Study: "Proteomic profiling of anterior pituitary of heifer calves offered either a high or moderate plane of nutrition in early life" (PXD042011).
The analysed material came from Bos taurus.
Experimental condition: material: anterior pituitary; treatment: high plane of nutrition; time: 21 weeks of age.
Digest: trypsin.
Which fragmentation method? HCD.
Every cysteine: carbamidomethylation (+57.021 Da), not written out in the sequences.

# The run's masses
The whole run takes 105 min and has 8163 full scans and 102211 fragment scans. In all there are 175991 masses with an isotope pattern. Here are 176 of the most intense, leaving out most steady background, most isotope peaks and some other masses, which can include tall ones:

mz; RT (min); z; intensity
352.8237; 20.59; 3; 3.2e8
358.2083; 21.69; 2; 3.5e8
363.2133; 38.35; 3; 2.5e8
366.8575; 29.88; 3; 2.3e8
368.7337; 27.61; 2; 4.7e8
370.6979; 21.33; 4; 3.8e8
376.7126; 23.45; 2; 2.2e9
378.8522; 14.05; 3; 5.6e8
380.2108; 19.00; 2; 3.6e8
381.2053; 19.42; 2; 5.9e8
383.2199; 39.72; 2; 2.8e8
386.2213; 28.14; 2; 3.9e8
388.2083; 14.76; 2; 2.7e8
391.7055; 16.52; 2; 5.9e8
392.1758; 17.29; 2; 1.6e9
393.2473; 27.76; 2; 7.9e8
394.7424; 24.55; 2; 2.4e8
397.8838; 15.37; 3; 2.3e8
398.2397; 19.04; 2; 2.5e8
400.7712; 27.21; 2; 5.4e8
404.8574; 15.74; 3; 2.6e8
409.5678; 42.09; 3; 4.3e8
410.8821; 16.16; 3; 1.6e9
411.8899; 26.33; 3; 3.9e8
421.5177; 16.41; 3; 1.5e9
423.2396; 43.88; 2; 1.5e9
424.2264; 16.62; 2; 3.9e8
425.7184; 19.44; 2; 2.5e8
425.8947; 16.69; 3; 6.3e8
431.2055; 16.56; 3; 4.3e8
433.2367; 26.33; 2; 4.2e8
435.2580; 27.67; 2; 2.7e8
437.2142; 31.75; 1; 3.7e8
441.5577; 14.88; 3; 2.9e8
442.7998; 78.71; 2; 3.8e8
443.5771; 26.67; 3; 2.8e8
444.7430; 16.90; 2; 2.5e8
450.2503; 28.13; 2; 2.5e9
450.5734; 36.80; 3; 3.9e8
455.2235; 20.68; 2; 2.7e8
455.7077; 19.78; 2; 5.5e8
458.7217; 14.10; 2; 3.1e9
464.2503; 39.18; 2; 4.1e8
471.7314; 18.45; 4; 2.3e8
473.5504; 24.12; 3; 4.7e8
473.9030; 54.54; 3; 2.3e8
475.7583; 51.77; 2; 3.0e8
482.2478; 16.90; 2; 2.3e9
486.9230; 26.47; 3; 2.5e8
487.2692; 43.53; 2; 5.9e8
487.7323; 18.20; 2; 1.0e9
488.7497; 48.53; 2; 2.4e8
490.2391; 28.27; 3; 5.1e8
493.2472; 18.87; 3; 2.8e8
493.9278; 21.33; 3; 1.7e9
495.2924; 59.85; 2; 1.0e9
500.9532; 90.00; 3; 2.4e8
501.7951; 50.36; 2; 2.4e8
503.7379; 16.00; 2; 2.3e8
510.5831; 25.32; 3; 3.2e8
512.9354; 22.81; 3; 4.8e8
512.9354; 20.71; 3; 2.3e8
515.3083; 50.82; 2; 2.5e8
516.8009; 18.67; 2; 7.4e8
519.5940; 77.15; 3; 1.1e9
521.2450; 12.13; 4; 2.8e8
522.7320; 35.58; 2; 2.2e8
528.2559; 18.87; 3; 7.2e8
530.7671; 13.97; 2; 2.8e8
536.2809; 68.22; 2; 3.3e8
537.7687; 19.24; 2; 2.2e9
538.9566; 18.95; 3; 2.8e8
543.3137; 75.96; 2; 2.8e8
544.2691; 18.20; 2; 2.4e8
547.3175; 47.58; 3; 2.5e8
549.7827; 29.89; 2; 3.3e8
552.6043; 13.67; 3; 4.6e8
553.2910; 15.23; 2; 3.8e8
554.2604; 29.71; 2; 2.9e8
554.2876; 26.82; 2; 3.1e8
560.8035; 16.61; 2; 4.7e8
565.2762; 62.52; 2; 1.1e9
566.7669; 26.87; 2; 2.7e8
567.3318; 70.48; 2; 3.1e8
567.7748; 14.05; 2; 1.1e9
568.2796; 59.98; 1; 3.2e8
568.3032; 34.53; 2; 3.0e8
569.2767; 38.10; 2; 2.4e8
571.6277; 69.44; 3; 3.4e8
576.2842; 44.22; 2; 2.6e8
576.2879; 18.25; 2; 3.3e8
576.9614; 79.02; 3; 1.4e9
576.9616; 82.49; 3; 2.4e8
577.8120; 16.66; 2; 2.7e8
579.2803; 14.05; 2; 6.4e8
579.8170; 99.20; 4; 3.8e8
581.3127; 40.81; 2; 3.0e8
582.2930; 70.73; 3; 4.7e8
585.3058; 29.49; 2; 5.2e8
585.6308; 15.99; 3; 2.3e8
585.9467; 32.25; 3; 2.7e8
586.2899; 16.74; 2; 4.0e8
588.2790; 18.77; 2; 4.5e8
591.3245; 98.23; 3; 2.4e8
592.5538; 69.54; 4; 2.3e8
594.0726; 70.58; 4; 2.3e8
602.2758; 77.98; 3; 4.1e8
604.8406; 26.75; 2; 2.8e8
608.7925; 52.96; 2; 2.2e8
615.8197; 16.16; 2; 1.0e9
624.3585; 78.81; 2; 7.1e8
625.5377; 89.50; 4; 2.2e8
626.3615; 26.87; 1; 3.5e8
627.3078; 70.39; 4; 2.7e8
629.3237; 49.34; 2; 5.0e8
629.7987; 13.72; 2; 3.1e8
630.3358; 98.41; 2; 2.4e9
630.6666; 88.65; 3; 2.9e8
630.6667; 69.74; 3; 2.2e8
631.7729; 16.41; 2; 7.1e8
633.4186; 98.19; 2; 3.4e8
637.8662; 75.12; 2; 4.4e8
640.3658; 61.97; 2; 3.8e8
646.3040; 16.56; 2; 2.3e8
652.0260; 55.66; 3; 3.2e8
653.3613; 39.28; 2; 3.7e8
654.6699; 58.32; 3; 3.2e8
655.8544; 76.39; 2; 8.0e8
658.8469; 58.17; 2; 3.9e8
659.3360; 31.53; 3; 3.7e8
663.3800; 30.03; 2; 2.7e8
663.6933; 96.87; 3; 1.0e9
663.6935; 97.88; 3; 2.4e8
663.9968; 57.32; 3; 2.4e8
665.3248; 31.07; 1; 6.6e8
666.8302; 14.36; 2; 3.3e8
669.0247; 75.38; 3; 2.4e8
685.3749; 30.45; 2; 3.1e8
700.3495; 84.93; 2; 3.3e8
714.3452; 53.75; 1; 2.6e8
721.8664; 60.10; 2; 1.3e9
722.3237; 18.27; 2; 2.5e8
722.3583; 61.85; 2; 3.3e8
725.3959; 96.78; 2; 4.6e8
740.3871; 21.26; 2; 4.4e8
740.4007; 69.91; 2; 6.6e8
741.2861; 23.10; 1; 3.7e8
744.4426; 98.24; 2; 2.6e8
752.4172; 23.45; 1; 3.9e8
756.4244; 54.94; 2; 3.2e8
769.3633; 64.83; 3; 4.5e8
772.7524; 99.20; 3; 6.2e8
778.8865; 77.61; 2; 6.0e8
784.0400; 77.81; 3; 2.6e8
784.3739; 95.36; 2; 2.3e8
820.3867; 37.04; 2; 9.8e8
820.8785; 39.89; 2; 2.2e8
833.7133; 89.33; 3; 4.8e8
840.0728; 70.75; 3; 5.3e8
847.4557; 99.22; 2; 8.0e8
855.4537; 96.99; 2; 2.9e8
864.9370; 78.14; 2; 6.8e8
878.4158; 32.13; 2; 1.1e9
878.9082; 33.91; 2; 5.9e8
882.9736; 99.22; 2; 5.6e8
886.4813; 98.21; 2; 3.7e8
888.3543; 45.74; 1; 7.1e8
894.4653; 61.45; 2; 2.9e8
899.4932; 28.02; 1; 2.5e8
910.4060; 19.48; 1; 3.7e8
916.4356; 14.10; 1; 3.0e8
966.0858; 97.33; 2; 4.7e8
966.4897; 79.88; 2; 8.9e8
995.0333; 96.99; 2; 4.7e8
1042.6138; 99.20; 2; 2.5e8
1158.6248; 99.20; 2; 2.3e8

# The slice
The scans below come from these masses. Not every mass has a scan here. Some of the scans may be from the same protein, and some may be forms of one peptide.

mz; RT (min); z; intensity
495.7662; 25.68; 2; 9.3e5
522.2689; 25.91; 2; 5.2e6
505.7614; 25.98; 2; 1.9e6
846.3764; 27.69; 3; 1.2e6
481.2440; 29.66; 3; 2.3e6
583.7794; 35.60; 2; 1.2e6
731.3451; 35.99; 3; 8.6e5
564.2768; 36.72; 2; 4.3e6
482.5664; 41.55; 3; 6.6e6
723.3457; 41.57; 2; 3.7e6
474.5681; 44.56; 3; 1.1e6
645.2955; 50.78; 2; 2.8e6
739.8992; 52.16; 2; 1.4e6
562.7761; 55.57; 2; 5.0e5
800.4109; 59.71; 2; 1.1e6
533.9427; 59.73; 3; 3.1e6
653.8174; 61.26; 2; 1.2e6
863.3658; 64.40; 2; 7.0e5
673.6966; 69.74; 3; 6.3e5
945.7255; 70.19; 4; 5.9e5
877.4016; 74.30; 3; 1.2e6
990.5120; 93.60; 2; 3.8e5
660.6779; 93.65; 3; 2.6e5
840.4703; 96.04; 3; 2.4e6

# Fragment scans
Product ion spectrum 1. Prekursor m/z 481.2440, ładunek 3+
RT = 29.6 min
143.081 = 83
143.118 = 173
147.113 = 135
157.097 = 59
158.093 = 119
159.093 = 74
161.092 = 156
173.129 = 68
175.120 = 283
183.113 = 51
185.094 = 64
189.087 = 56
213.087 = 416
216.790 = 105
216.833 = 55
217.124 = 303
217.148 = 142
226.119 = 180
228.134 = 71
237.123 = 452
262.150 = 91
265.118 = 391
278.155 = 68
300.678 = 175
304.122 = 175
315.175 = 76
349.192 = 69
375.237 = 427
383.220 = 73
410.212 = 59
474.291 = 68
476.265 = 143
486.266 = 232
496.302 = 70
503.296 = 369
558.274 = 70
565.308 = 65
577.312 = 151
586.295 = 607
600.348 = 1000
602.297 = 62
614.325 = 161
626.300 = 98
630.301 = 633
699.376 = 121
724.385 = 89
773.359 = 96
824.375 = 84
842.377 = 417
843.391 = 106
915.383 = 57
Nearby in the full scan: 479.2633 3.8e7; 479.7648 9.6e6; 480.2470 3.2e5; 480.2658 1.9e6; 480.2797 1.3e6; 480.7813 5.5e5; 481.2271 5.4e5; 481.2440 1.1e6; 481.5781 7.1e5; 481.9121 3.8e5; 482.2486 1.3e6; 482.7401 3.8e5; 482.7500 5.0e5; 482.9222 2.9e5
Annotated peaks:
175.120  y1
262.150  y2
375.237  y3
503.296  y4
600.348  y5
300.678  y5++
315.175  b3
158.093  b3++
630.301  b5
842.377  b7
486.266  y4-NH3
824.375  b7-H2O
185.094  internal PD-CO
213.087  internal PD
226.119  internal PQ
159.093  imm W
Peptide matches:
1. TGRWEPDPQLSR (confident, 99%)
Source protein: Amyloid beta precursor like protein 1 (APLP1, Q32PG6)

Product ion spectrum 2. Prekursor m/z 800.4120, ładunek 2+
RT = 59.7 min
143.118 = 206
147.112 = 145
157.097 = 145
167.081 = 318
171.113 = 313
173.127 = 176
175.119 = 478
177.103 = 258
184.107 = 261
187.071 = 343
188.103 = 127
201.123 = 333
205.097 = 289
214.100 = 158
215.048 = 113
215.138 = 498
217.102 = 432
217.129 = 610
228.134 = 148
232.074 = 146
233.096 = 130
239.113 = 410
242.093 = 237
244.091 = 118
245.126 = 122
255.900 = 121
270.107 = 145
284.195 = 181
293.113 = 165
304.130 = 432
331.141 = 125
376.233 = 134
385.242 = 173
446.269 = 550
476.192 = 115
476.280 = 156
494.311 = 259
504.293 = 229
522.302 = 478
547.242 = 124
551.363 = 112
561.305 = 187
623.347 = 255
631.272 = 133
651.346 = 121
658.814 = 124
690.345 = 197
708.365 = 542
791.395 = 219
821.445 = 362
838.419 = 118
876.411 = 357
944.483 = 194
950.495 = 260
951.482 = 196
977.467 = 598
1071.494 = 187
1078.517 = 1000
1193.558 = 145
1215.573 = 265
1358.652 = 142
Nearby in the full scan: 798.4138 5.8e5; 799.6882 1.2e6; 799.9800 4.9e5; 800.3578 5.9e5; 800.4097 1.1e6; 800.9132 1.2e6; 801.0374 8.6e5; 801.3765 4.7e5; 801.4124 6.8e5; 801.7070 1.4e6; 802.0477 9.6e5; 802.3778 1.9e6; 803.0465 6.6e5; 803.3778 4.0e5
Annotated peaks:
175.119  y1
446.269  y4
561.305  y5
690.345  y6
876.411  y7
977.467  y8
1078.517  y9
1215.573  y10
658.814  y11++
171.113  b2
284.195  b3
385.242  b4
522.302  b5
623.347  b6
245.126  y2-NH3
504.293  b5-H2O
143.118  a2
494.311  a5
791.395  precursor-H2O++
Peptide matches:
1. GLLTHTTWEDALSR (confident, 99%)
Source protein: NADH-ubiquinone oxidoreductase 75 kDa subunit, mitochondrial (NDUFS1, P15690)

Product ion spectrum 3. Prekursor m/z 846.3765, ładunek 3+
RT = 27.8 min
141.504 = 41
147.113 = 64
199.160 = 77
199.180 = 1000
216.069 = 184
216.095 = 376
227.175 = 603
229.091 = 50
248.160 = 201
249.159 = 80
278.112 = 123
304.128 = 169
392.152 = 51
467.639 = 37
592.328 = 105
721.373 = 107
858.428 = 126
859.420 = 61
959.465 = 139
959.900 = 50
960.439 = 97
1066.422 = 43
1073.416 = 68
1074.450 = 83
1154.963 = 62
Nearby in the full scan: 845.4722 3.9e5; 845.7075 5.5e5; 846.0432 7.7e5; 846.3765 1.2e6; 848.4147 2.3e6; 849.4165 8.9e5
Annotated peaks: no ion series assigned
Peptide matches: unknown

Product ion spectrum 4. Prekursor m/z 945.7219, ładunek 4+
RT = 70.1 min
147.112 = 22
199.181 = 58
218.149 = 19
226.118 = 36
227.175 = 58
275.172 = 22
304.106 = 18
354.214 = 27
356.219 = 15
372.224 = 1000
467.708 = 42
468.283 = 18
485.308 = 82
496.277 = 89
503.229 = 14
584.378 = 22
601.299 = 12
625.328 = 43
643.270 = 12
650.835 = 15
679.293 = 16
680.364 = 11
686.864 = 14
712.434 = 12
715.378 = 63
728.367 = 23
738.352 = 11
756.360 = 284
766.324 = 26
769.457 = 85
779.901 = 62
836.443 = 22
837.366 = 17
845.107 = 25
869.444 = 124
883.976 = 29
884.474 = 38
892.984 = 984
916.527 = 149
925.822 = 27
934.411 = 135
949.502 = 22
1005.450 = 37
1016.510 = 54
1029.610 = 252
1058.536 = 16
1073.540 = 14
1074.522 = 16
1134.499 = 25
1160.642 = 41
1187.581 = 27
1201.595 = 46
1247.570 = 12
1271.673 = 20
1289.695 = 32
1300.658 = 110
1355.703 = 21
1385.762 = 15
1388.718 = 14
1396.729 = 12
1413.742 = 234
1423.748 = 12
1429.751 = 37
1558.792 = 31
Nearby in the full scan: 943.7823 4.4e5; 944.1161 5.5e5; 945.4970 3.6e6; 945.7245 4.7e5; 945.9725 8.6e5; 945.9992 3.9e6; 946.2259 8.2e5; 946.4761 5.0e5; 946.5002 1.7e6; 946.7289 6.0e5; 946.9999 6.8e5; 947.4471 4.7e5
Annotated peaks:
147.112  y1
679.293  y7
766.324  y8
837.366  y9
934.411  y10
467.708  y10++
1005.450  y11
503.229  y11++
1134.499  y12
1247.570  y13
845.107  b22+++
925.822  b24+++
1423.748  b25++
949.502  b25+++
1160.642  b10-NH3
1289.695  b11-NH3
Peptide matches:
1. LAQELRPQIQELLHSEHLGPNELEAPASGGSSEDK (possible, 60%)
Source protein: Amyloid beta precursor like protein 1 (APLP1, Q32PG6), if the peptide is right

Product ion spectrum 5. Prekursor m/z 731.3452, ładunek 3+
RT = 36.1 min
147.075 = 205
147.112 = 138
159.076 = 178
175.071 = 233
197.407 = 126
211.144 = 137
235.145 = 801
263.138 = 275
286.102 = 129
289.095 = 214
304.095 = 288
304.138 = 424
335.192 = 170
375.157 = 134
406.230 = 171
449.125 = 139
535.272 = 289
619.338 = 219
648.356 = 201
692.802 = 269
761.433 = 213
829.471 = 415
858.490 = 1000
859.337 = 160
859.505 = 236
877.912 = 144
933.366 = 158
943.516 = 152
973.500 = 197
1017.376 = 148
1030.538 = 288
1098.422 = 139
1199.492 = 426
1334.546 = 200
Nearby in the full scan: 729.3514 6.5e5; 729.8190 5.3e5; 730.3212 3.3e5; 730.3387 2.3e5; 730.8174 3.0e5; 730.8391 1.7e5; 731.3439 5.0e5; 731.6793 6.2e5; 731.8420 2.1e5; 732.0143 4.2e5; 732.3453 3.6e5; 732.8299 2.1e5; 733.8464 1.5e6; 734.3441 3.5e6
Annotated peaks:
147.112  y1
335.192  y3
406.230  y4
535.272  y5
648.356  y6
761.433  y7
858.490  y8
1030.538  y10
175.071  b2
933.366  b9
1334.546  b14
286.102  b3-H2O
147.075  a2
159.076  internal GT
211.144  internal PL
Peptide matches:
1. SSEAKDGEEAGTGDPLLEATSK (confident, 99%)
Source protein: Hsp90 co-chaperone Cdc37 (CDC37, Q5EAC6)

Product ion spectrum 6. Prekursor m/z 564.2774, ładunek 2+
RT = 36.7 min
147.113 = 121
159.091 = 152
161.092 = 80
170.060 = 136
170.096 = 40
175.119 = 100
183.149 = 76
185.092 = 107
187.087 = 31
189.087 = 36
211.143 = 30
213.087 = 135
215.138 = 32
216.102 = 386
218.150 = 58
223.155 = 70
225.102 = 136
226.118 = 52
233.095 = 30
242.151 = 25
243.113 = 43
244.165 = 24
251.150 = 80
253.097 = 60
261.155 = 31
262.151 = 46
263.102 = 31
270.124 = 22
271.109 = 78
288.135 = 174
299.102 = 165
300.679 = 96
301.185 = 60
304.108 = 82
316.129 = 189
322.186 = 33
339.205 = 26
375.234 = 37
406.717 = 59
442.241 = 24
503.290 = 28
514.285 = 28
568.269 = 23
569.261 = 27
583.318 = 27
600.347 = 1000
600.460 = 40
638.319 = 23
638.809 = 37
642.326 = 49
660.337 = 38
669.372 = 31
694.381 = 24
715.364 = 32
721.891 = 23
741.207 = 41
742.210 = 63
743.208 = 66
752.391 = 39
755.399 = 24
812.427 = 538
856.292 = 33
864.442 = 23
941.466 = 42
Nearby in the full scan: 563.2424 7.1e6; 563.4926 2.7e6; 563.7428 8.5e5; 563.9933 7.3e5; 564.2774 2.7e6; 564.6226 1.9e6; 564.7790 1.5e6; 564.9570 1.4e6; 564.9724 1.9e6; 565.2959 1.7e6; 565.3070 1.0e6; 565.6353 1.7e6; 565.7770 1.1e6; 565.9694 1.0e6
Against scan 1, the neutral mass is about 314.17 Da lighter. The peaks in common include that scan's y1, y2, y3, y4, y5 and y5++. Shifted by that mass: scan 1's b5 to 316.129 (b2 here).
Annotated peaks:
175.119  y1
262.151  y2
375.234  y3
503.290  y4
600.347  y5
300.679  y5++
715.364  y6
812.427  y7
406.717  y7++
941.466  y8
316.129  b2
583.318  y5-NH3
288.135  a2
185.092  internal PD-CO
213.087  internal PD
226.118  internal PQ
242.151  internal QL
339.205  internal PQL
638.319  internal PDPQLS
159.091  imm W
Peptide matches:
1. WEPDPQLSR (confident, 99%)
Source protein: Amyloid beta precursor like protein 1 (APLP1, Q32PG6)

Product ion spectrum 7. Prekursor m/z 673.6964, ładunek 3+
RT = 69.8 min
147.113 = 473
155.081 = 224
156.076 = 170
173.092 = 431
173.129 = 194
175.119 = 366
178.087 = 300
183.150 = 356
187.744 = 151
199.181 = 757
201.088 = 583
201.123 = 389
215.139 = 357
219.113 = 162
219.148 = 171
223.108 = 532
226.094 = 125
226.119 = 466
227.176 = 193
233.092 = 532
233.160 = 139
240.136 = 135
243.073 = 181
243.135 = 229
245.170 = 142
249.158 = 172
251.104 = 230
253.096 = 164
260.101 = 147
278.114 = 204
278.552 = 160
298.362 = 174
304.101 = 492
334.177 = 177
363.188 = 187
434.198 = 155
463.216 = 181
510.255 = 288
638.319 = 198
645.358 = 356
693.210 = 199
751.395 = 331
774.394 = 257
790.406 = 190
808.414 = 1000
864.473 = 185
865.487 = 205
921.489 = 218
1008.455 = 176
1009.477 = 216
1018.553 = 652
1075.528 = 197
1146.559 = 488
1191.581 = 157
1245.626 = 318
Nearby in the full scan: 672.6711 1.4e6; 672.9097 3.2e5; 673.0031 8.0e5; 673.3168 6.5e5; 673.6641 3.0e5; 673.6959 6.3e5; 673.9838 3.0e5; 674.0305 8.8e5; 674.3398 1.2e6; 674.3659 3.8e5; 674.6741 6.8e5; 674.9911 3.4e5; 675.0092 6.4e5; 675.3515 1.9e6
Annotated peaks:
175.119  y1
645.358  y5
808.414  y6
921.489  y7
1018.553  y8
774.394  b7
790.406  y6-H2O
Peptide matches:
1. TSIKQDTINPLYDEILR (probable, 90%)
Source protein: Synaptotagmin-like protein 4 (SYTL4, A0A3Q1LN74)

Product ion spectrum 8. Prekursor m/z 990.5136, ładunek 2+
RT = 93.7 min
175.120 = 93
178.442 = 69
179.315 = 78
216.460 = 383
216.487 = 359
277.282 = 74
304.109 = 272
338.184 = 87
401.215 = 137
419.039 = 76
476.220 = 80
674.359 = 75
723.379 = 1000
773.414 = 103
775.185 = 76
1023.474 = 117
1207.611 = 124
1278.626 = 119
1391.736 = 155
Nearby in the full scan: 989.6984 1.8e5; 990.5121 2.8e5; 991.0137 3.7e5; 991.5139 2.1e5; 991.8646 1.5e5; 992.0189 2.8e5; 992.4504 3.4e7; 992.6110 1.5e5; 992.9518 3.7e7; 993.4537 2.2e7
Annotated peaks:
175.120  y1
401.215  y3
723.379  y6
1023.474  y9
1207.611  y11
1278.626  y12
1391.736  y13
773.414  b8
Peptide matches:
1. AALEGFLAALQGDPPQPER (probable, 90%)
Source protein: Amyloid beta precursor like protein 1 (APLP1, Q32PG6)

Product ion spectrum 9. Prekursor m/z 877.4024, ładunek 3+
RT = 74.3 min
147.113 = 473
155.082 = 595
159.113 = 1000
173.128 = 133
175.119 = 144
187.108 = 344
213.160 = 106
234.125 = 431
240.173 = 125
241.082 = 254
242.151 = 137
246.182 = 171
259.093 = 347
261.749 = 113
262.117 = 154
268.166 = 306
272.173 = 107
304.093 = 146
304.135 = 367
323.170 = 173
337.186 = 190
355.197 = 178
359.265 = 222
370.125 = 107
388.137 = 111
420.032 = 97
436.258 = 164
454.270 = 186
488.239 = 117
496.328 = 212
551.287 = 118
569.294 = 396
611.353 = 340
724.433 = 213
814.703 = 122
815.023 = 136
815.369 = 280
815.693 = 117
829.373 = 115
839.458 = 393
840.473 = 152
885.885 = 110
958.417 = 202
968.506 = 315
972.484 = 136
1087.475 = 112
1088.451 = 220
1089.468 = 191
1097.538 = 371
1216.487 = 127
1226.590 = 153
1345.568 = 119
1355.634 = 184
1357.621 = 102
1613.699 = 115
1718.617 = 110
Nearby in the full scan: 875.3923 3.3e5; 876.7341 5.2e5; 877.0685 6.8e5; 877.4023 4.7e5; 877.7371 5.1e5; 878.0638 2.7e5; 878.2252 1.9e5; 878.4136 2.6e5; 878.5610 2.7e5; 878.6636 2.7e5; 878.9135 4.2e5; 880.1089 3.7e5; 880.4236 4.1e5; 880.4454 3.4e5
Annotated peaks:
147.113  y1
246.182  y2
359.265  y3
496.328  y4
611.353  y5
724.433  y6
839.458  y7
968.506  y8
1097.538  y9
1226.590  y10
1355.634  y11
1613.699  y13
814.703  y21+++
187.108  b2
454.270  b5
323.170  b4-H2O
436.258  b5-H2O
159.113  a2
155.082  internal PG
213.160  internal LV
241.082  internal EE-H2O
259.093  internal EE
268.166  internal PGL
355.197  internal PGLS
370.125  internal EEE-H2O
388.137  internal EEE
569.294  internal PGLSVD
Peptide matches:
1. SVPGLSVDMEEEEEEEDIDHLVK at M+2 (confident, 99%)
Source protein: Synaptotagmin-like protein 4 (SYTL4, A0A3Q1LN74)

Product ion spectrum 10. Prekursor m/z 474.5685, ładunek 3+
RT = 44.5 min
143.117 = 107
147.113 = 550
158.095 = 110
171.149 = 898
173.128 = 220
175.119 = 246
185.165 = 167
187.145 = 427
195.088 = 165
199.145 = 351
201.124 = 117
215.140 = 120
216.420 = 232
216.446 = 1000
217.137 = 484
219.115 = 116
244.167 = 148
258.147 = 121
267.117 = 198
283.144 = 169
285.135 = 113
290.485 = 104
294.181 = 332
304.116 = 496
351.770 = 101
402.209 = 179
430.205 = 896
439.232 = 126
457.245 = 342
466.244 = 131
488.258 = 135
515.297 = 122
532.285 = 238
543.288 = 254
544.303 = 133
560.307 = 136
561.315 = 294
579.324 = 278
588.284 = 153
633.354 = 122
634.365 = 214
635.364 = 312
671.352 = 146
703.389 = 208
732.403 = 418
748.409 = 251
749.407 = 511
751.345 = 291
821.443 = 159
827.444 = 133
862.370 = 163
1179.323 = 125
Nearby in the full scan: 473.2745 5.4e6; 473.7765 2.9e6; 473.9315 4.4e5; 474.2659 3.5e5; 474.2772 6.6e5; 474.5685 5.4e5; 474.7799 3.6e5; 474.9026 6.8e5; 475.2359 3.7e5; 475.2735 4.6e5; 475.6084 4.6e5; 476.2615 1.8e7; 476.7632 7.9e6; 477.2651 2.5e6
Annotated peaks:
147.113  y1
294.181  y2
457.245  y3
588.284  y4
751.345  y5
430.205  b4
543.288  b5
671.352  b6
439.232  y3-H2O
862.370  y6-NH3
402.209  a4
515.297  a5
Peptide matches:
1. SRGEIQYMYFK (confident, 99%)
Source protein: Ubiquitin carboxyl-terminal hydrolase 47 (USP47, A0A3Q1NK97)

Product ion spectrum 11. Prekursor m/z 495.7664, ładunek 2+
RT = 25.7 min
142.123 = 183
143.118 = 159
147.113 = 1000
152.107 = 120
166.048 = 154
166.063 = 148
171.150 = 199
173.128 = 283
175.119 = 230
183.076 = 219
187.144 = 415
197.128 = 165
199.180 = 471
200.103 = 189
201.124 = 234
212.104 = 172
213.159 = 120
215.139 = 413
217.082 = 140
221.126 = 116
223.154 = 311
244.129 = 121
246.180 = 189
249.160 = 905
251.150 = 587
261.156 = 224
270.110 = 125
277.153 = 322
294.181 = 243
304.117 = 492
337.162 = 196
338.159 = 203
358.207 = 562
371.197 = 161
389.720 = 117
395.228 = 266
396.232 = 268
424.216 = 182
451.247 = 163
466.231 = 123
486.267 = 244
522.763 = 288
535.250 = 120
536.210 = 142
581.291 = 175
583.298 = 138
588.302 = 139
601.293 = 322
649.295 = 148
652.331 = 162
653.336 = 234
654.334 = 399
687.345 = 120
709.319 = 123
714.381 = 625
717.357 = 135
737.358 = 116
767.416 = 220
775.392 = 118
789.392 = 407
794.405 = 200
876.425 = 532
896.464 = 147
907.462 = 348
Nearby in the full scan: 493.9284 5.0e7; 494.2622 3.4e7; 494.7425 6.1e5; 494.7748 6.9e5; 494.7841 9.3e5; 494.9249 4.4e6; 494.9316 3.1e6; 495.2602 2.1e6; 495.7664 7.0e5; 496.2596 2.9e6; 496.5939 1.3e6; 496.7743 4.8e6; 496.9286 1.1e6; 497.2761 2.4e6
Annotated peaks:
147.113  y1
261.156  y2
358.207  y3
486.267  y5
601.293  y6
714.381  y7
277.153  b2
244.129  y2-NH3
249.160  a2
Peptide matches:
1. IYLDGAPNK (confident, 99%)
Source protein: Ubiquitin carboxyl-terminal hydrolase 47 (USP47, A0A3Q1NK97)

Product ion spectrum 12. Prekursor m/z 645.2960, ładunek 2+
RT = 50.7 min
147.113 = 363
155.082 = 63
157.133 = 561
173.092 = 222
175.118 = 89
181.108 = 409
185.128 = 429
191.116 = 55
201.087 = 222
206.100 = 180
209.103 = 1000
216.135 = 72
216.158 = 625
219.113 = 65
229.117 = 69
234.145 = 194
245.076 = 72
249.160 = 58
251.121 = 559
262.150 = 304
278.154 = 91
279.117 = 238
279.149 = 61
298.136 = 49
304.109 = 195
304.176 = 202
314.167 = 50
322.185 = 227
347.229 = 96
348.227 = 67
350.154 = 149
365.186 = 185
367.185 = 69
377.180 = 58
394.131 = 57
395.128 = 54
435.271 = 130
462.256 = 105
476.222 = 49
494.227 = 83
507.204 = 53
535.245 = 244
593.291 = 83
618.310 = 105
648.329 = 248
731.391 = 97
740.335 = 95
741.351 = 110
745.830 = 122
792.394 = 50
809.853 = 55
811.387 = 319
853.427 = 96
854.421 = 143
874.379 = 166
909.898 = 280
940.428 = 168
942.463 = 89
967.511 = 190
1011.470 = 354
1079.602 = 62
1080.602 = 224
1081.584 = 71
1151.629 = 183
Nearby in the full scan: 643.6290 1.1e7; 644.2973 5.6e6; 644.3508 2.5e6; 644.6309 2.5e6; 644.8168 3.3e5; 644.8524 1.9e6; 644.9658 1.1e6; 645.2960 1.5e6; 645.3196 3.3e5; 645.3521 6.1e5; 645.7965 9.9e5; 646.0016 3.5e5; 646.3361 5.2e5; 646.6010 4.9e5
Annotated peaks:
175.118  y1
262.150  y2
377.180  y3
535.245  y5
648.329  y6
811.387  y7
940.428  y8
1011.470  y9
279.117  b2
350.154  b3
251.121  a2
Peptide matches:
1. MFAEYLASDSR (confident, 99%)
Source protein: Coatomer subunit epsilon (COPE, Q28104)
Apparently also in the isolation window: HALIIYDDLSK, charge 2, m/z 644.35; its peaks: y1 147.113, b2 209.103, y2 234.145, b3 322.185, y3 347.229, b4 435.271, y4 462.256, y7 853.427, y9 1079.602

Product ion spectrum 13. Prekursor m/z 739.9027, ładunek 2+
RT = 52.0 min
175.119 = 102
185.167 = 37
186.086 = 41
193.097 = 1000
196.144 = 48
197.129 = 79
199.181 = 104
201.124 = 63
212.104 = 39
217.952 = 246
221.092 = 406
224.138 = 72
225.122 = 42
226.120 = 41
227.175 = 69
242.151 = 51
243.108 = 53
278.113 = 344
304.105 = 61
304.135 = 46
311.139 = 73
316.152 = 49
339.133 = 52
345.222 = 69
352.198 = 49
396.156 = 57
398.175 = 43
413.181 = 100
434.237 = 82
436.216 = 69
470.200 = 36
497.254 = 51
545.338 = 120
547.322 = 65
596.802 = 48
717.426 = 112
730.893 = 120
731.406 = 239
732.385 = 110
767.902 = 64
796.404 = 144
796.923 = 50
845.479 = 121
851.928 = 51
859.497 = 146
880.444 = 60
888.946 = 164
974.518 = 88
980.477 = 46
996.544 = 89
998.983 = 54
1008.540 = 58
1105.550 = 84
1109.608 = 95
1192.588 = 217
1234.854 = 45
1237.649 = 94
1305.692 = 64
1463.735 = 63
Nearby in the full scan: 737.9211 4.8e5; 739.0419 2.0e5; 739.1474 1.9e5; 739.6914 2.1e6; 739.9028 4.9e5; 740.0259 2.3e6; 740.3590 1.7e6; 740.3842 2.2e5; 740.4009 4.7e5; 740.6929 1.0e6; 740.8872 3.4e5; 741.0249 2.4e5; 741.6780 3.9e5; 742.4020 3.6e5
Annotated peaks:
175.119  y1
434.237  y4
547.322  y5
717.426  y7
845.479  y8
1008.540  y9
1109.608  y10
1237.649  y11
242.151  b2
224.138  b2-H2O
225.122  b2-NH3
352.198  b3-H2O
730.893  precursor-H2O++
Peptide matches:
1. QLQTYQGILTASR (confident, 99%)
Source protein: protein-serine/threonine phosphatase (SSH3, A6QLP9)
Apparently also in the isolation window: GYGYGQGAGTLSMDKGESLGIR, charge 3, m/z 739.69; its peaks: b2 221.092, b3 278.113, y3 345.222, y5 545.338, y7 731.406, y8 859.497, y12 1305.692

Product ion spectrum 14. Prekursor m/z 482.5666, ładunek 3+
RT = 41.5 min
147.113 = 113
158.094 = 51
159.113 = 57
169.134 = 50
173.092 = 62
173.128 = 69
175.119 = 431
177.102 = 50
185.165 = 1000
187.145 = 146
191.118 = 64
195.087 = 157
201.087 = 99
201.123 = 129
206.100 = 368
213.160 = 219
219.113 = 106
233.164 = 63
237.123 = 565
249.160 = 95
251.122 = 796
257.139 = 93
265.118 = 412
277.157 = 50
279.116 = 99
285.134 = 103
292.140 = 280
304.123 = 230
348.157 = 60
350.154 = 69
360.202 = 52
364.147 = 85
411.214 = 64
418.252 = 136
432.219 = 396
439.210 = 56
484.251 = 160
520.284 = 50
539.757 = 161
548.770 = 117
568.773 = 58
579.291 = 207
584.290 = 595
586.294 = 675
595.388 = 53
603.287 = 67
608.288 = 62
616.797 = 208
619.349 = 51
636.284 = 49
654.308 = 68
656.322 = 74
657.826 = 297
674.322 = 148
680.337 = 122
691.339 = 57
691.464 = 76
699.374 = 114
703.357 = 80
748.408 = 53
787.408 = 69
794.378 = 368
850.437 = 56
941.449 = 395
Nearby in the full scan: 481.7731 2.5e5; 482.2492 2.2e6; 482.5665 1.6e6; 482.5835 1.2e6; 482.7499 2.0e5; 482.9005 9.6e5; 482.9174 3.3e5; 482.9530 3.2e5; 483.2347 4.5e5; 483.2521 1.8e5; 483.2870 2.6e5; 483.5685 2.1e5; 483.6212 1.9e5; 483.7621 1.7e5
Relative to scan 12, this peptide measures about 156.10 Da heavier. The peaks in common include scan 12's b2, b3 and y1. Shifted by that mass: scan 12's y2 to 418.252 (y3 here), y5 to 691.339 (y6 here).
Annotated peaks:
175.119  y1
418.252  y3
691.339  y6
484.251  y8++
548.770  y9++
584.290  y10++
657.826  y11++
279.116  b2
350.154  b3
636.284  b11++
158.094  y1-NH3
603.287  y5-NH3
674.322  y6-NH3
787.408  y7-NH3
251.122  a2
348.157  internal FAE
364.147  internal AEY
Peptide matches:
1. MFAEYLASDSRR (confident, 99%)
Source protein: Coatomer subunit epsilon (COPE, Q28104)

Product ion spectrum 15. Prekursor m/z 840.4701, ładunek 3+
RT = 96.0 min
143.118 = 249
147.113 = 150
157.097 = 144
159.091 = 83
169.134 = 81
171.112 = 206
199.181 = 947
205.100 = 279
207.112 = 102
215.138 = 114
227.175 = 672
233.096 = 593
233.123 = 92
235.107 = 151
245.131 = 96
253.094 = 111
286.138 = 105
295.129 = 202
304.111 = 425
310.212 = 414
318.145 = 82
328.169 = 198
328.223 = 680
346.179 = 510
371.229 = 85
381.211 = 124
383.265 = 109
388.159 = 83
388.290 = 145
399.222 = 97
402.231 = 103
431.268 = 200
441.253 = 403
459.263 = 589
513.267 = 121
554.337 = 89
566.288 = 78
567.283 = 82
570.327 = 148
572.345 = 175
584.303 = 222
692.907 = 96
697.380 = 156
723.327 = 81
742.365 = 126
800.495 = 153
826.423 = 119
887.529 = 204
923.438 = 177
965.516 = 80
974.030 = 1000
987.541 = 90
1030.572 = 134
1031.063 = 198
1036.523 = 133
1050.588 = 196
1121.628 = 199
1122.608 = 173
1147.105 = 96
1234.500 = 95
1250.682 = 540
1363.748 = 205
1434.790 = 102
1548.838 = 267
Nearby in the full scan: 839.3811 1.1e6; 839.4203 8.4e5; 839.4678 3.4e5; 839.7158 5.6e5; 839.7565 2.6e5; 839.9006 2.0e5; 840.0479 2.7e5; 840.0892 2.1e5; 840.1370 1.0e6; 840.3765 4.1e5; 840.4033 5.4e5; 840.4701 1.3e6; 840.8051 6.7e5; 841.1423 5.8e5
Annotated peaks: no ion series assigned
Peptide matches: unassigned

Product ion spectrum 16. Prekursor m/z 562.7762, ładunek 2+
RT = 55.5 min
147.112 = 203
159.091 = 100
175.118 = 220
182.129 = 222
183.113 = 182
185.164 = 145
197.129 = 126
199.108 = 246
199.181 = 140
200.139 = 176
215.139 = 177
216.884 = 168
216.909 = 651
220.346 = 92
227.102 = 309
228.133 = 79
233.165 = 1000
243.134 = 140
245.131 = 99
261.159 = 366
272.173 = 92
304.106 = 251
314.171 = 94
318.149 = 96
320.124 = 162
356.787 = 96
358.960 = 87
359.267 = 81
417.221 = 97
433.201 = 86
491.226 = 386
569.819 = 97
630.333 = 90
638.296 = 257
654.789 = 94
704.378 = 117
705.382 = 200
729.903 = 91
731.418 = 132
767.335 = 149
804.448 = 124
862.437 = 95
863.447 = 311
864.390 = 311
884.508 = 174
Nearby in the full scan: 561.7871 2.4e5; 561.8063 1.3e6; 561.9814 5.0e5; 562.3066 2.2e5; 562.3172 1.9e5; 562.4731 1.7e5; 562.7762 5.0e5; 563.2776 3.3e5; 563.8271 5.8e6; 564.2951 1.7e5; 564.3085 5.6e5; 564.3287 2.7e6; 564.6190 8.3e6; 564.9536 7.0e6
Annotated peaks:
147.112  y1
491.226  y4
638.296  y5
767.335  y6
864.390  y7
261.159  b2
233.165  a2
Peptide matches:
1. FLPEFPSCK (confident, 99%)
Source protein: Leucine-rich repeat-containing protein 40 (LRRC40, A0A3Q1MRT9)

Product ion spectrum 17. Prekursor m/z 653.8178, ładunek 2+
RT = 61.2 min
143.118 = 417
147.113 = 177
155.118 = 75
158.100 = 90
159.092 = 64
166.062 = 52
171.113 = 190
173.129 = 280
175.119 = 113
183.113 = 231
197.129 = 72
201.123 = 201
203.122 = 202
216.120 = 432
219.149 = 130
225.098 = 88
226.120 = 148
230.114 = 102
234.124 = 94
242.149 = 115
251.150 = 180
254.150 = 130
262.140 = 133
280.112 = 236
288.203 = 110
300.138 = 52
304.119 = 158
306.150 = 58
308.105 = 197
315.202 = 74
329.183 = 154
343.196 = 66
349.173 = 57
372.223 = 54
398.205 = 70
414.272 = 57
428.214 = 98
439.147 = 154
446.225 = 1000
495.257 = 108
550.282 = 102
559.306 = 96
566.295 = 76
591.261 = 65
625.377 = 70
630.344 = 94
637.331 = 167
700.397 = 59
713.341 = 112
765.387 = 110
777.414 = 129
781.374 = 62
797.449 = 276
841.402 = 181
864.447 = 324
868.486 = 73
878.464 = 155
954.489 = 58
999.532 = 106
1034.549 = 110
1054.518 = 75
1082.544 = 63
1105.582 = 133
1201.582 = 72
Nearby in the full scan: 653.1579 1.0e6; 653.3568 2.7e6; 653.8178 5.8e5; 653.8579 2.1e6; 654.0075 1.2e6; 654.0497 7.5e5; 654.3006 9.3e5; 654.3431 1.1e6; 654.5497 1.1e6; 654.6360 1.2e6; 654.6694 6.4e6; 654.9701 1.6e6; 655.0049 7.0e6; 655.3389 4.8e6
Annotated peaks:
175.119  y1
288.203  y2
700.397  y6
797.449  y7
868.486  y8
999.532  y9
308.105  b2
439.147  b3
280.112  a2
Peptide matches:
1. CFMAPPVTDLR (probable, 90%)
Source protein: Oxygen-dependent coproporphyrinogen-III oxidase, mitochondrial (CPOX, E1BKY9)
Apparently also in the isolation window: VTAGISFAIPSDK, charge 2, m/z 653.36; its peaks: y1 147.113, b2 201.123, y2 262.140, b4 329.183, y3 349.173, y4 446.225, y5 559.306, y6 630.344, y7 777.414, y8 864.447, y10 1034.549, y11 1105.582

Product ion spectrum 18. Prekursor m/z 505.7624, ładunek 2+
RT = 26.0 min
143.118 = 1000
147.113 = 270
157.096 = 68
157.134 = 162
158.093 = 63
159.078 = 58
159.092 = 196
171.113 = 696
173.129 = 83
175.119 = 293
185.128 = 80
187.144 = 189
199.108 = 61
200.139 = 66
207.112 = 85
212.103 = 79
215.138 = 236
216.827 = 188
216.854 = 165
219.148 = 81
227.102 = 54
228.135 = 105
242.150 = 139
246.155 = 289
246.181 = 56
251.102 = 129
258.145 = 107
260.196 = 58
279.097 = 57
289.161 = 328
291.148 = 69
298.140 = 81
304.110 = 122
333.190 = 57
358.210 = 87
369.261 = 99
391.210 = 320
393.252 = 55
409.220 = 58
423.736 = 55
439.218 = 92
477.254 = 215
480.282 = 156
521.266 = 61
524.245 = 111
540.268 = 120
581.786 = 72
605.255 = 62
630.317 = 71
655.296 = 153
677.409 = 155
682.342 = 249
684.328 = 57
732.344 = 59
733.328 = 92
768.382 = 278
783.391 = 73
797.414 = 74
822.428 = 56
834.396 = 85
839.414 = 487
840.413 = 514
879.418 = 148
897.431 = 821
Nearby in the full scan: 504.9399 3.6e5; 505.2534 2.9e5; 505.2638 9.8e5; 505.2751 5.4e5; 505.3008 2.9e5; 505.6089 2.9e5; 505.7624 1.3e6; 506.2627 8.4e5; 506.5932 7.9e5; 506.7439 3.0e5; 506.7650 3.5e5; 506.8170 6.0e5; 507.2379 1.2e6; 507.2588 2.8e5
Annotated peaks:
147.113  y1
246.181  y2
393.252  y3
480.282  y4
682.342  y6
783.391  y7
840.413  y8
897.431  y9
171.113  b2
228.135  b3
879.418  y9-H2O
143.118  a2
200.139  a3
Peptide matches:
1. LGGTSDSFVK (confident, 99%)
Source protein: Synaptotagmin-like protein 4 (SYTL4, A0A3Q1LN74)

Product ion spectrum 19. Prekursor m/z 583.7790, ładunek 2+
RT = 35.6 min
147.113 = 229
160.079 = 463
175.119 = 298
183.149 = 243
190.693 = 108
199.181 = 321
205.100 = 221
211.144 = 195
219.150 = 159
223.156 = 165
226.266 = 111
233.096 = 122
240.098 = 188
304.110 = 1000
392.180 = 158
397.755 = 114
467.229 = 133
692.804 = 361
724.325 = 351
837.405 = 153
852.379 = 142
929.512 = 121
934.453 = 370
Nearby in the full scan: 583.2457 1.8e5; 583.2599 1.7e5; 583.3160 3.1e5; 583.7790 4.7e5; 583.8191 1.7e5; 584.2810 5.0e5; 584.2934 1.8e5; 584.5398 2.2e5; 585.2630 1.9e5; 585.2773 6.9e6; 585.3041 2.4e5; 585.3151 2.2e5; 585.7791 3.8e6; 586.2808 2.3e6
Annotated peaks:
175.119  y1
467.229  y3
724.325  y5
837.405  y6
934.453  y7
233.096  b2
205.100  a2
Peptide matches:
1. MTPLEQYER (confident, 99%)
Source protein: Amyloid beta precursor like protein 1 (APLP1, Q32PG6)

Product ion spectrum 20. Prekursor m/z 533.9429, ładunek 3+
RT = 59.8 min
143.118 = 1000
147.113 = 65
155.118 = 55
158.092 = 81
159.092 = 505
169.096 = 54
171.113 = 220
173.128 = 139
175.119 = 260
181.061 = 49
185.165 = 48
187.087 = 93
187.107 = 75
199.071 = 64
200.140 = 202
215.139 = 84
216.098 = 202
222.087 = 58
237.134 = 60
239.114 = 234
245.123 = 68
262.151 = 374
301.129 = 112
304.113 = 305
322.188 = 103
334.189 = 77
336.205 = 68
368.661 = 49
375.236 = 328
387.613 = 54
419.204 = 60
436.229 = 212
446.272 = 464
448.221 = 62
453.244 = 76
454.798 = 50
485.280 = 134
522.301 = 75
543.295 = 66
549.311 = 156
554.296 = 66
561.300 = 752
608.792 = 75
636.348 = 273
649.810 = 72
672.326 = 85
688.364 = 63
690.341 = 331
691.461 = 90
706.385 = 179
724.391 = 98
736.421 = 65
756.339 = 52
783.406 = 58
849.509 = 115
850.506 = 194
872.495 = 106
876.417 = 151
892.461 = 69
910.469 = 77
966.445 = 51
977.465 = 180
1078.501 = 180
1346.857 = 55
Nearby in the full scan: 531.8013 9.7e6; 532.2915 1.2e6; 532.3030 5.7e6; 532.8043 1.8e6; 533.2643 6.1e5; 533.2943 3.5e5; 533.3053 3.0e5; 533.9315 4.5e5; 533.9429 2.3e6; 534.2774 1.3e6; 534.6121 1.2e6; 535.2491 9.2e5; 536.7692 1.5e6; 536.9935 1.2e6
The same neutral mass as scan 2, at another charge and at about the same time. The peaks in common include that scan's b5, y1, y4, y5, y6, y7, y8 and y9.
Annotated peaks:
175.119  y1
262.151  y2
375.236  y3
446.272  y4
561.300  y5
690.341  y6
876.417  y7
977.465  y8
1078.501  y9
171.113  b2
522.301  b5
724.391  b7
910.469  b8
158.092  y1-NH3
245.123  y2-NH3
543.295  y5-H2O
672.326  y6-H2O
649.810  y11-H2O++
706.385  b7-H2O
892.461  b8-H2O
143.118  a2
215.139  internal LT
239.114  internal TH
453.244  internal LTHT
159.092  imm W
Peptide matches:
1. GLLTHTTWEDALSR (confident, 99%)
Source protein: NADH-ubiquinone oxidoreductase 75 kDa subunit, mitochondrial (NDUFS1, P15690)

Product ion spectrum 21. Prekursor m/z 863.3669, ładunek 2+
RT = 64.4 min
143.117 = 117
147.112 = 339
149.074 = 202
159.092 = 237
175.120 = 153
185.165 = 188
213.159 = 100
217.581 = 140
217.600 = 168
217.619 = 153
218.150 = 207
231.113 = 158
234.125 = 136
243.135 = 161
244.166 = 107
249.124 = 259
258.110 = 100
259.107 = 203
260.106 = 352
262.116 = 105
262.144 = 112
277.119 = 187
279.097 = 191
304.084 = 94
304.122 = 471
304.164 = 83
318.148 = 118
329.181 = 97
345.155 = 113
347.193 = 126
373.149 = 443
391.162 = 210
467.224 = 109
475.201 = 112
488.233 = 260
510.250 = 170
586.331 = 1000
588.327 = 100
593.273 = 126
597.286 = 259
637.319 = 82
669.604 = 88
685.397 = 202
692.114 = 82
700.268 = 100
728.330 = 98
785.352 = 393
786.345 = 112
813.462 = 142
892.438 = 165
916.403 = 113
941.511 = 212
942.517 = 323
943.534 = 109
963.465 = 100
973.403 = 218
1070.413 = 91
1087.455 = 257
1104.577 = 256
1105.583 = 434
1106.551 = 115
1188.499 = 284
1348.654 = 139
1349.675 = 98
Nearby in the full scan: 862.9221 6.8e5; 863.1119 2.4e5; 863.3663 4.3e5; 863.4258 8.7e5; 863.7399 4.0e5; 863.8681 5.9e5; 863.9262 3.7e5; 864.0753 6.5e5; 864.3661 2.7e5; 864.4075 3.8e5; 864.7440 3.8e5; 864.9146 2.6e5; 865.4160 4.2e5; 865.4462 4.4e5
Annotated peaks:
147.112  y1
218.150  y2
347.193  y3
510.250  y4
597.286  y5
728.330  y6
785.352  y7
916.403  y8
973.403  y9
1087.455  y10
1188.499  y11
277.119  b2
391.162  b3
329.181  y3-H2O
1070.413  y10-NH3
259.107  b2-H2O
373.149  b3-H2O
249.124  a2
Peptide matches:
1. EFNFTNGMGMSYEAK (confident, 99%)
Source protein: Trans-1,2-dihydrobenzene-1,2-diol dehydrogenase (DHDH, Q148L6)
Apparently also in the isolation window: YGVDWYQQVPGSGLR, charge 2, m/z 862.92; its peaks: y1 175.120, y6 586.331, y7 685.397, y8 813.462, y9 941.511, y10 1104.577

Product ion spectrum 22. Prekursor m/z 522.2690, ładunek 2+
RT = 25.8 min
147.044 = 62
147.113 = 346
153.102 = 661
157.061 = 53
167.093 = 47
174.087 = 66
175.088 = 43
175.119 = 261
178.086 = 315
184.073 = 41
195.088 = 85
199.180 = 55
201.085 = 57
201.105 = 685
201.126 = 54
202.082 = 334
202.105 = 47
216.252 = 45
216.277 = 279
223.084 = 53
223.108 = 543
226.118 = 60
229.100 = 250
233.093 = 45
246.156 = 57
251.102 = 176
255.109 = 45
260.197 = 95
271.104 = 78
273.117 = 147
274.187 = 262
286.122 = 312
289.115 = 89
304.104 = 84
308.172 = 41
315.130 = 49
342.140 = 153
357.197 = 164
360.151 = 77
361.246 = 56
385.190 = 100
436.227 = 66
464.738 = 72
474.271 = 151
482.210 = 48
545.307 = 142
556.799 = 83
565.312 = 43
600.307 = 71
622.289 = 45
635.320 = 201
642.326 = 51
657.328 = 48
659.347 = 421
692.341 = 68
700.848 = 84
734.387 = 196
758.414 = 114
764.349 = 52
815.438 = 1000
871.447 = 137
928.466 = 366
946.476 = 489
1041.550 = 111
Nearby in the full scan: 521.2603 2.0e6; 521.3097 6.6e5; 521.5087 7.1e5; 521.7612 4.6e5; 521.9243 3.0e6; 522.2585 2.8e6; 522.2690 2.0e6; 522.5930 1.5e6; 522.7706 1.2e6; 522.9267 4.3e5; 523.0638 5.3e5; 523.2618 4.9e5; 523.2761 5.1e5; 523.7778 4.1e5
Annotated peaks:
175.119  y1
274.187  y2
474.271  y4
545.307  y5
659.347  y6
758.414  y7
815.438  y8
946.476  y9
229.100  b2
286.122  b3
385.190  b4
642.326  y6-NH3
928.466  y9-H2O
464.738  y9-H2O++
482.210  b5-NH3
201.105  a2
357.197  a4
201.085  internal AE
Peptide matches:
1. PMGVNAAEVR (confident, 99%)
Source protein: Trans-1,2-dihydrobenzene-1,2-diol dehydrogenase (DHDH, Q148L6)

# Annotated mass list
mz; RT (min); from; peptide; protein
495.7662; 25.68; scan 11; IYLDGAPNK; USP47
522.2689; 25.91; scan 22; PMGVNAAEVR; DHDH
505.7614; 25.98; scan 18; LGGTSDSFVK; SYTL4
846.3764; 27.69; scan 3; not assigned; -
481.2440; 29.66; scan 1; TGRWEPDPQLSR; APLP1
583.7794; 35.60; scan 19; MTPLEQYER; APLP1
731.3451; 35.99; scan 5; SSEAKDGEEAGTGDPLLEATSK; CDC37
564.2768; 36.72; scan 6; WEPDPQLSR; APLP1
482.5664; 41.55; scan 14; MFAEYLASDSRR; COPE
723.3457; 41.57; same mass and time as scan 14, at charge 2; MFAEYLASDSRR; COPE
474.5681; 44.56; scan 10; SRGEIQYMYFK; USP47
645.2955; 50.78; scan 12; MFAEYLASDSR; COPE
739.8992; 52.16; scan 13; QLQTYQGILTASR; SSH3
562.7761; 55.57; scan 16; FLPEFPSCK; LRRC40
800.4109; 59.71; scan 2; GLLTHTTWEDALSR; NDUFS1
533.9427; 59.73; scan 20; GLLTHTTWEDALSR; NDUFS1
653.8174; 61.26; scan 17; CFMAPPVTDLR; CPOX
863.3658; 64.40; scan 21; EFNFTNGMGMSYEAK; DHDH
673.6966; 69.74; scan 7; TSIKQDTINPLYDEILR; SYTL4
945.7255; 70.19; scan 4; LAQELRPQIQELLHSEHLGPNELEAPASGGSSEDK (uncertain); APLP1, if the peptide is right
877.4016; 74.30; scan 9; SVPGLSVDMEEEEEEEDIDHLVK at M+2; SYTL4
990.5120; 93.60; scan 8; AALEGFLAALQGDPPQPER; APLP1
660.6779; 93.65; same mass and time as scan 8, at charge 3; AALEGFLAALQGDPPQPER; APLP1
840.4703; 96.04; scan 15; not assigned; -

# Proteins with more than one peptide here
- Scans 1, 6, 8 and 19: 4 peptides of Amyloid beta precursor like protein 1 (APLP1, Q32PG6). These scans cover residues 65-76, 385-403 and 532-540 of its 642 residues. Scan 4 may belong here too.
- Scans 7, 9 and 18: 3 peptides of Synaptotagmin-like protein 4 (SYTL4, A0A3Q1LN74). These scans cover residues 375-397, 492-508 and 622-631 of its 750 residues.
- Scans 10 and 11: 2 peptides of Ubiquitin carboxyl-terminal hydrolase 47 (USP47, A0A3Q1NK97). These scans cover residues 1025-1035 and 1362-1370 of its 1375 residues.
- Scans 12 and 14: 2 peptides of Coatomer subunit epsilon (COPE, Q28104). These scans cover residues 86-97 of its 308 residues.
- Scans 21 and 22: 2 peptides of Trans-1,2-dihydrobenzene-1,2-diol dehydrogenase (DHDH, Q148L6). These scans cover residues 98-107 and 277-291 of its 335 residues.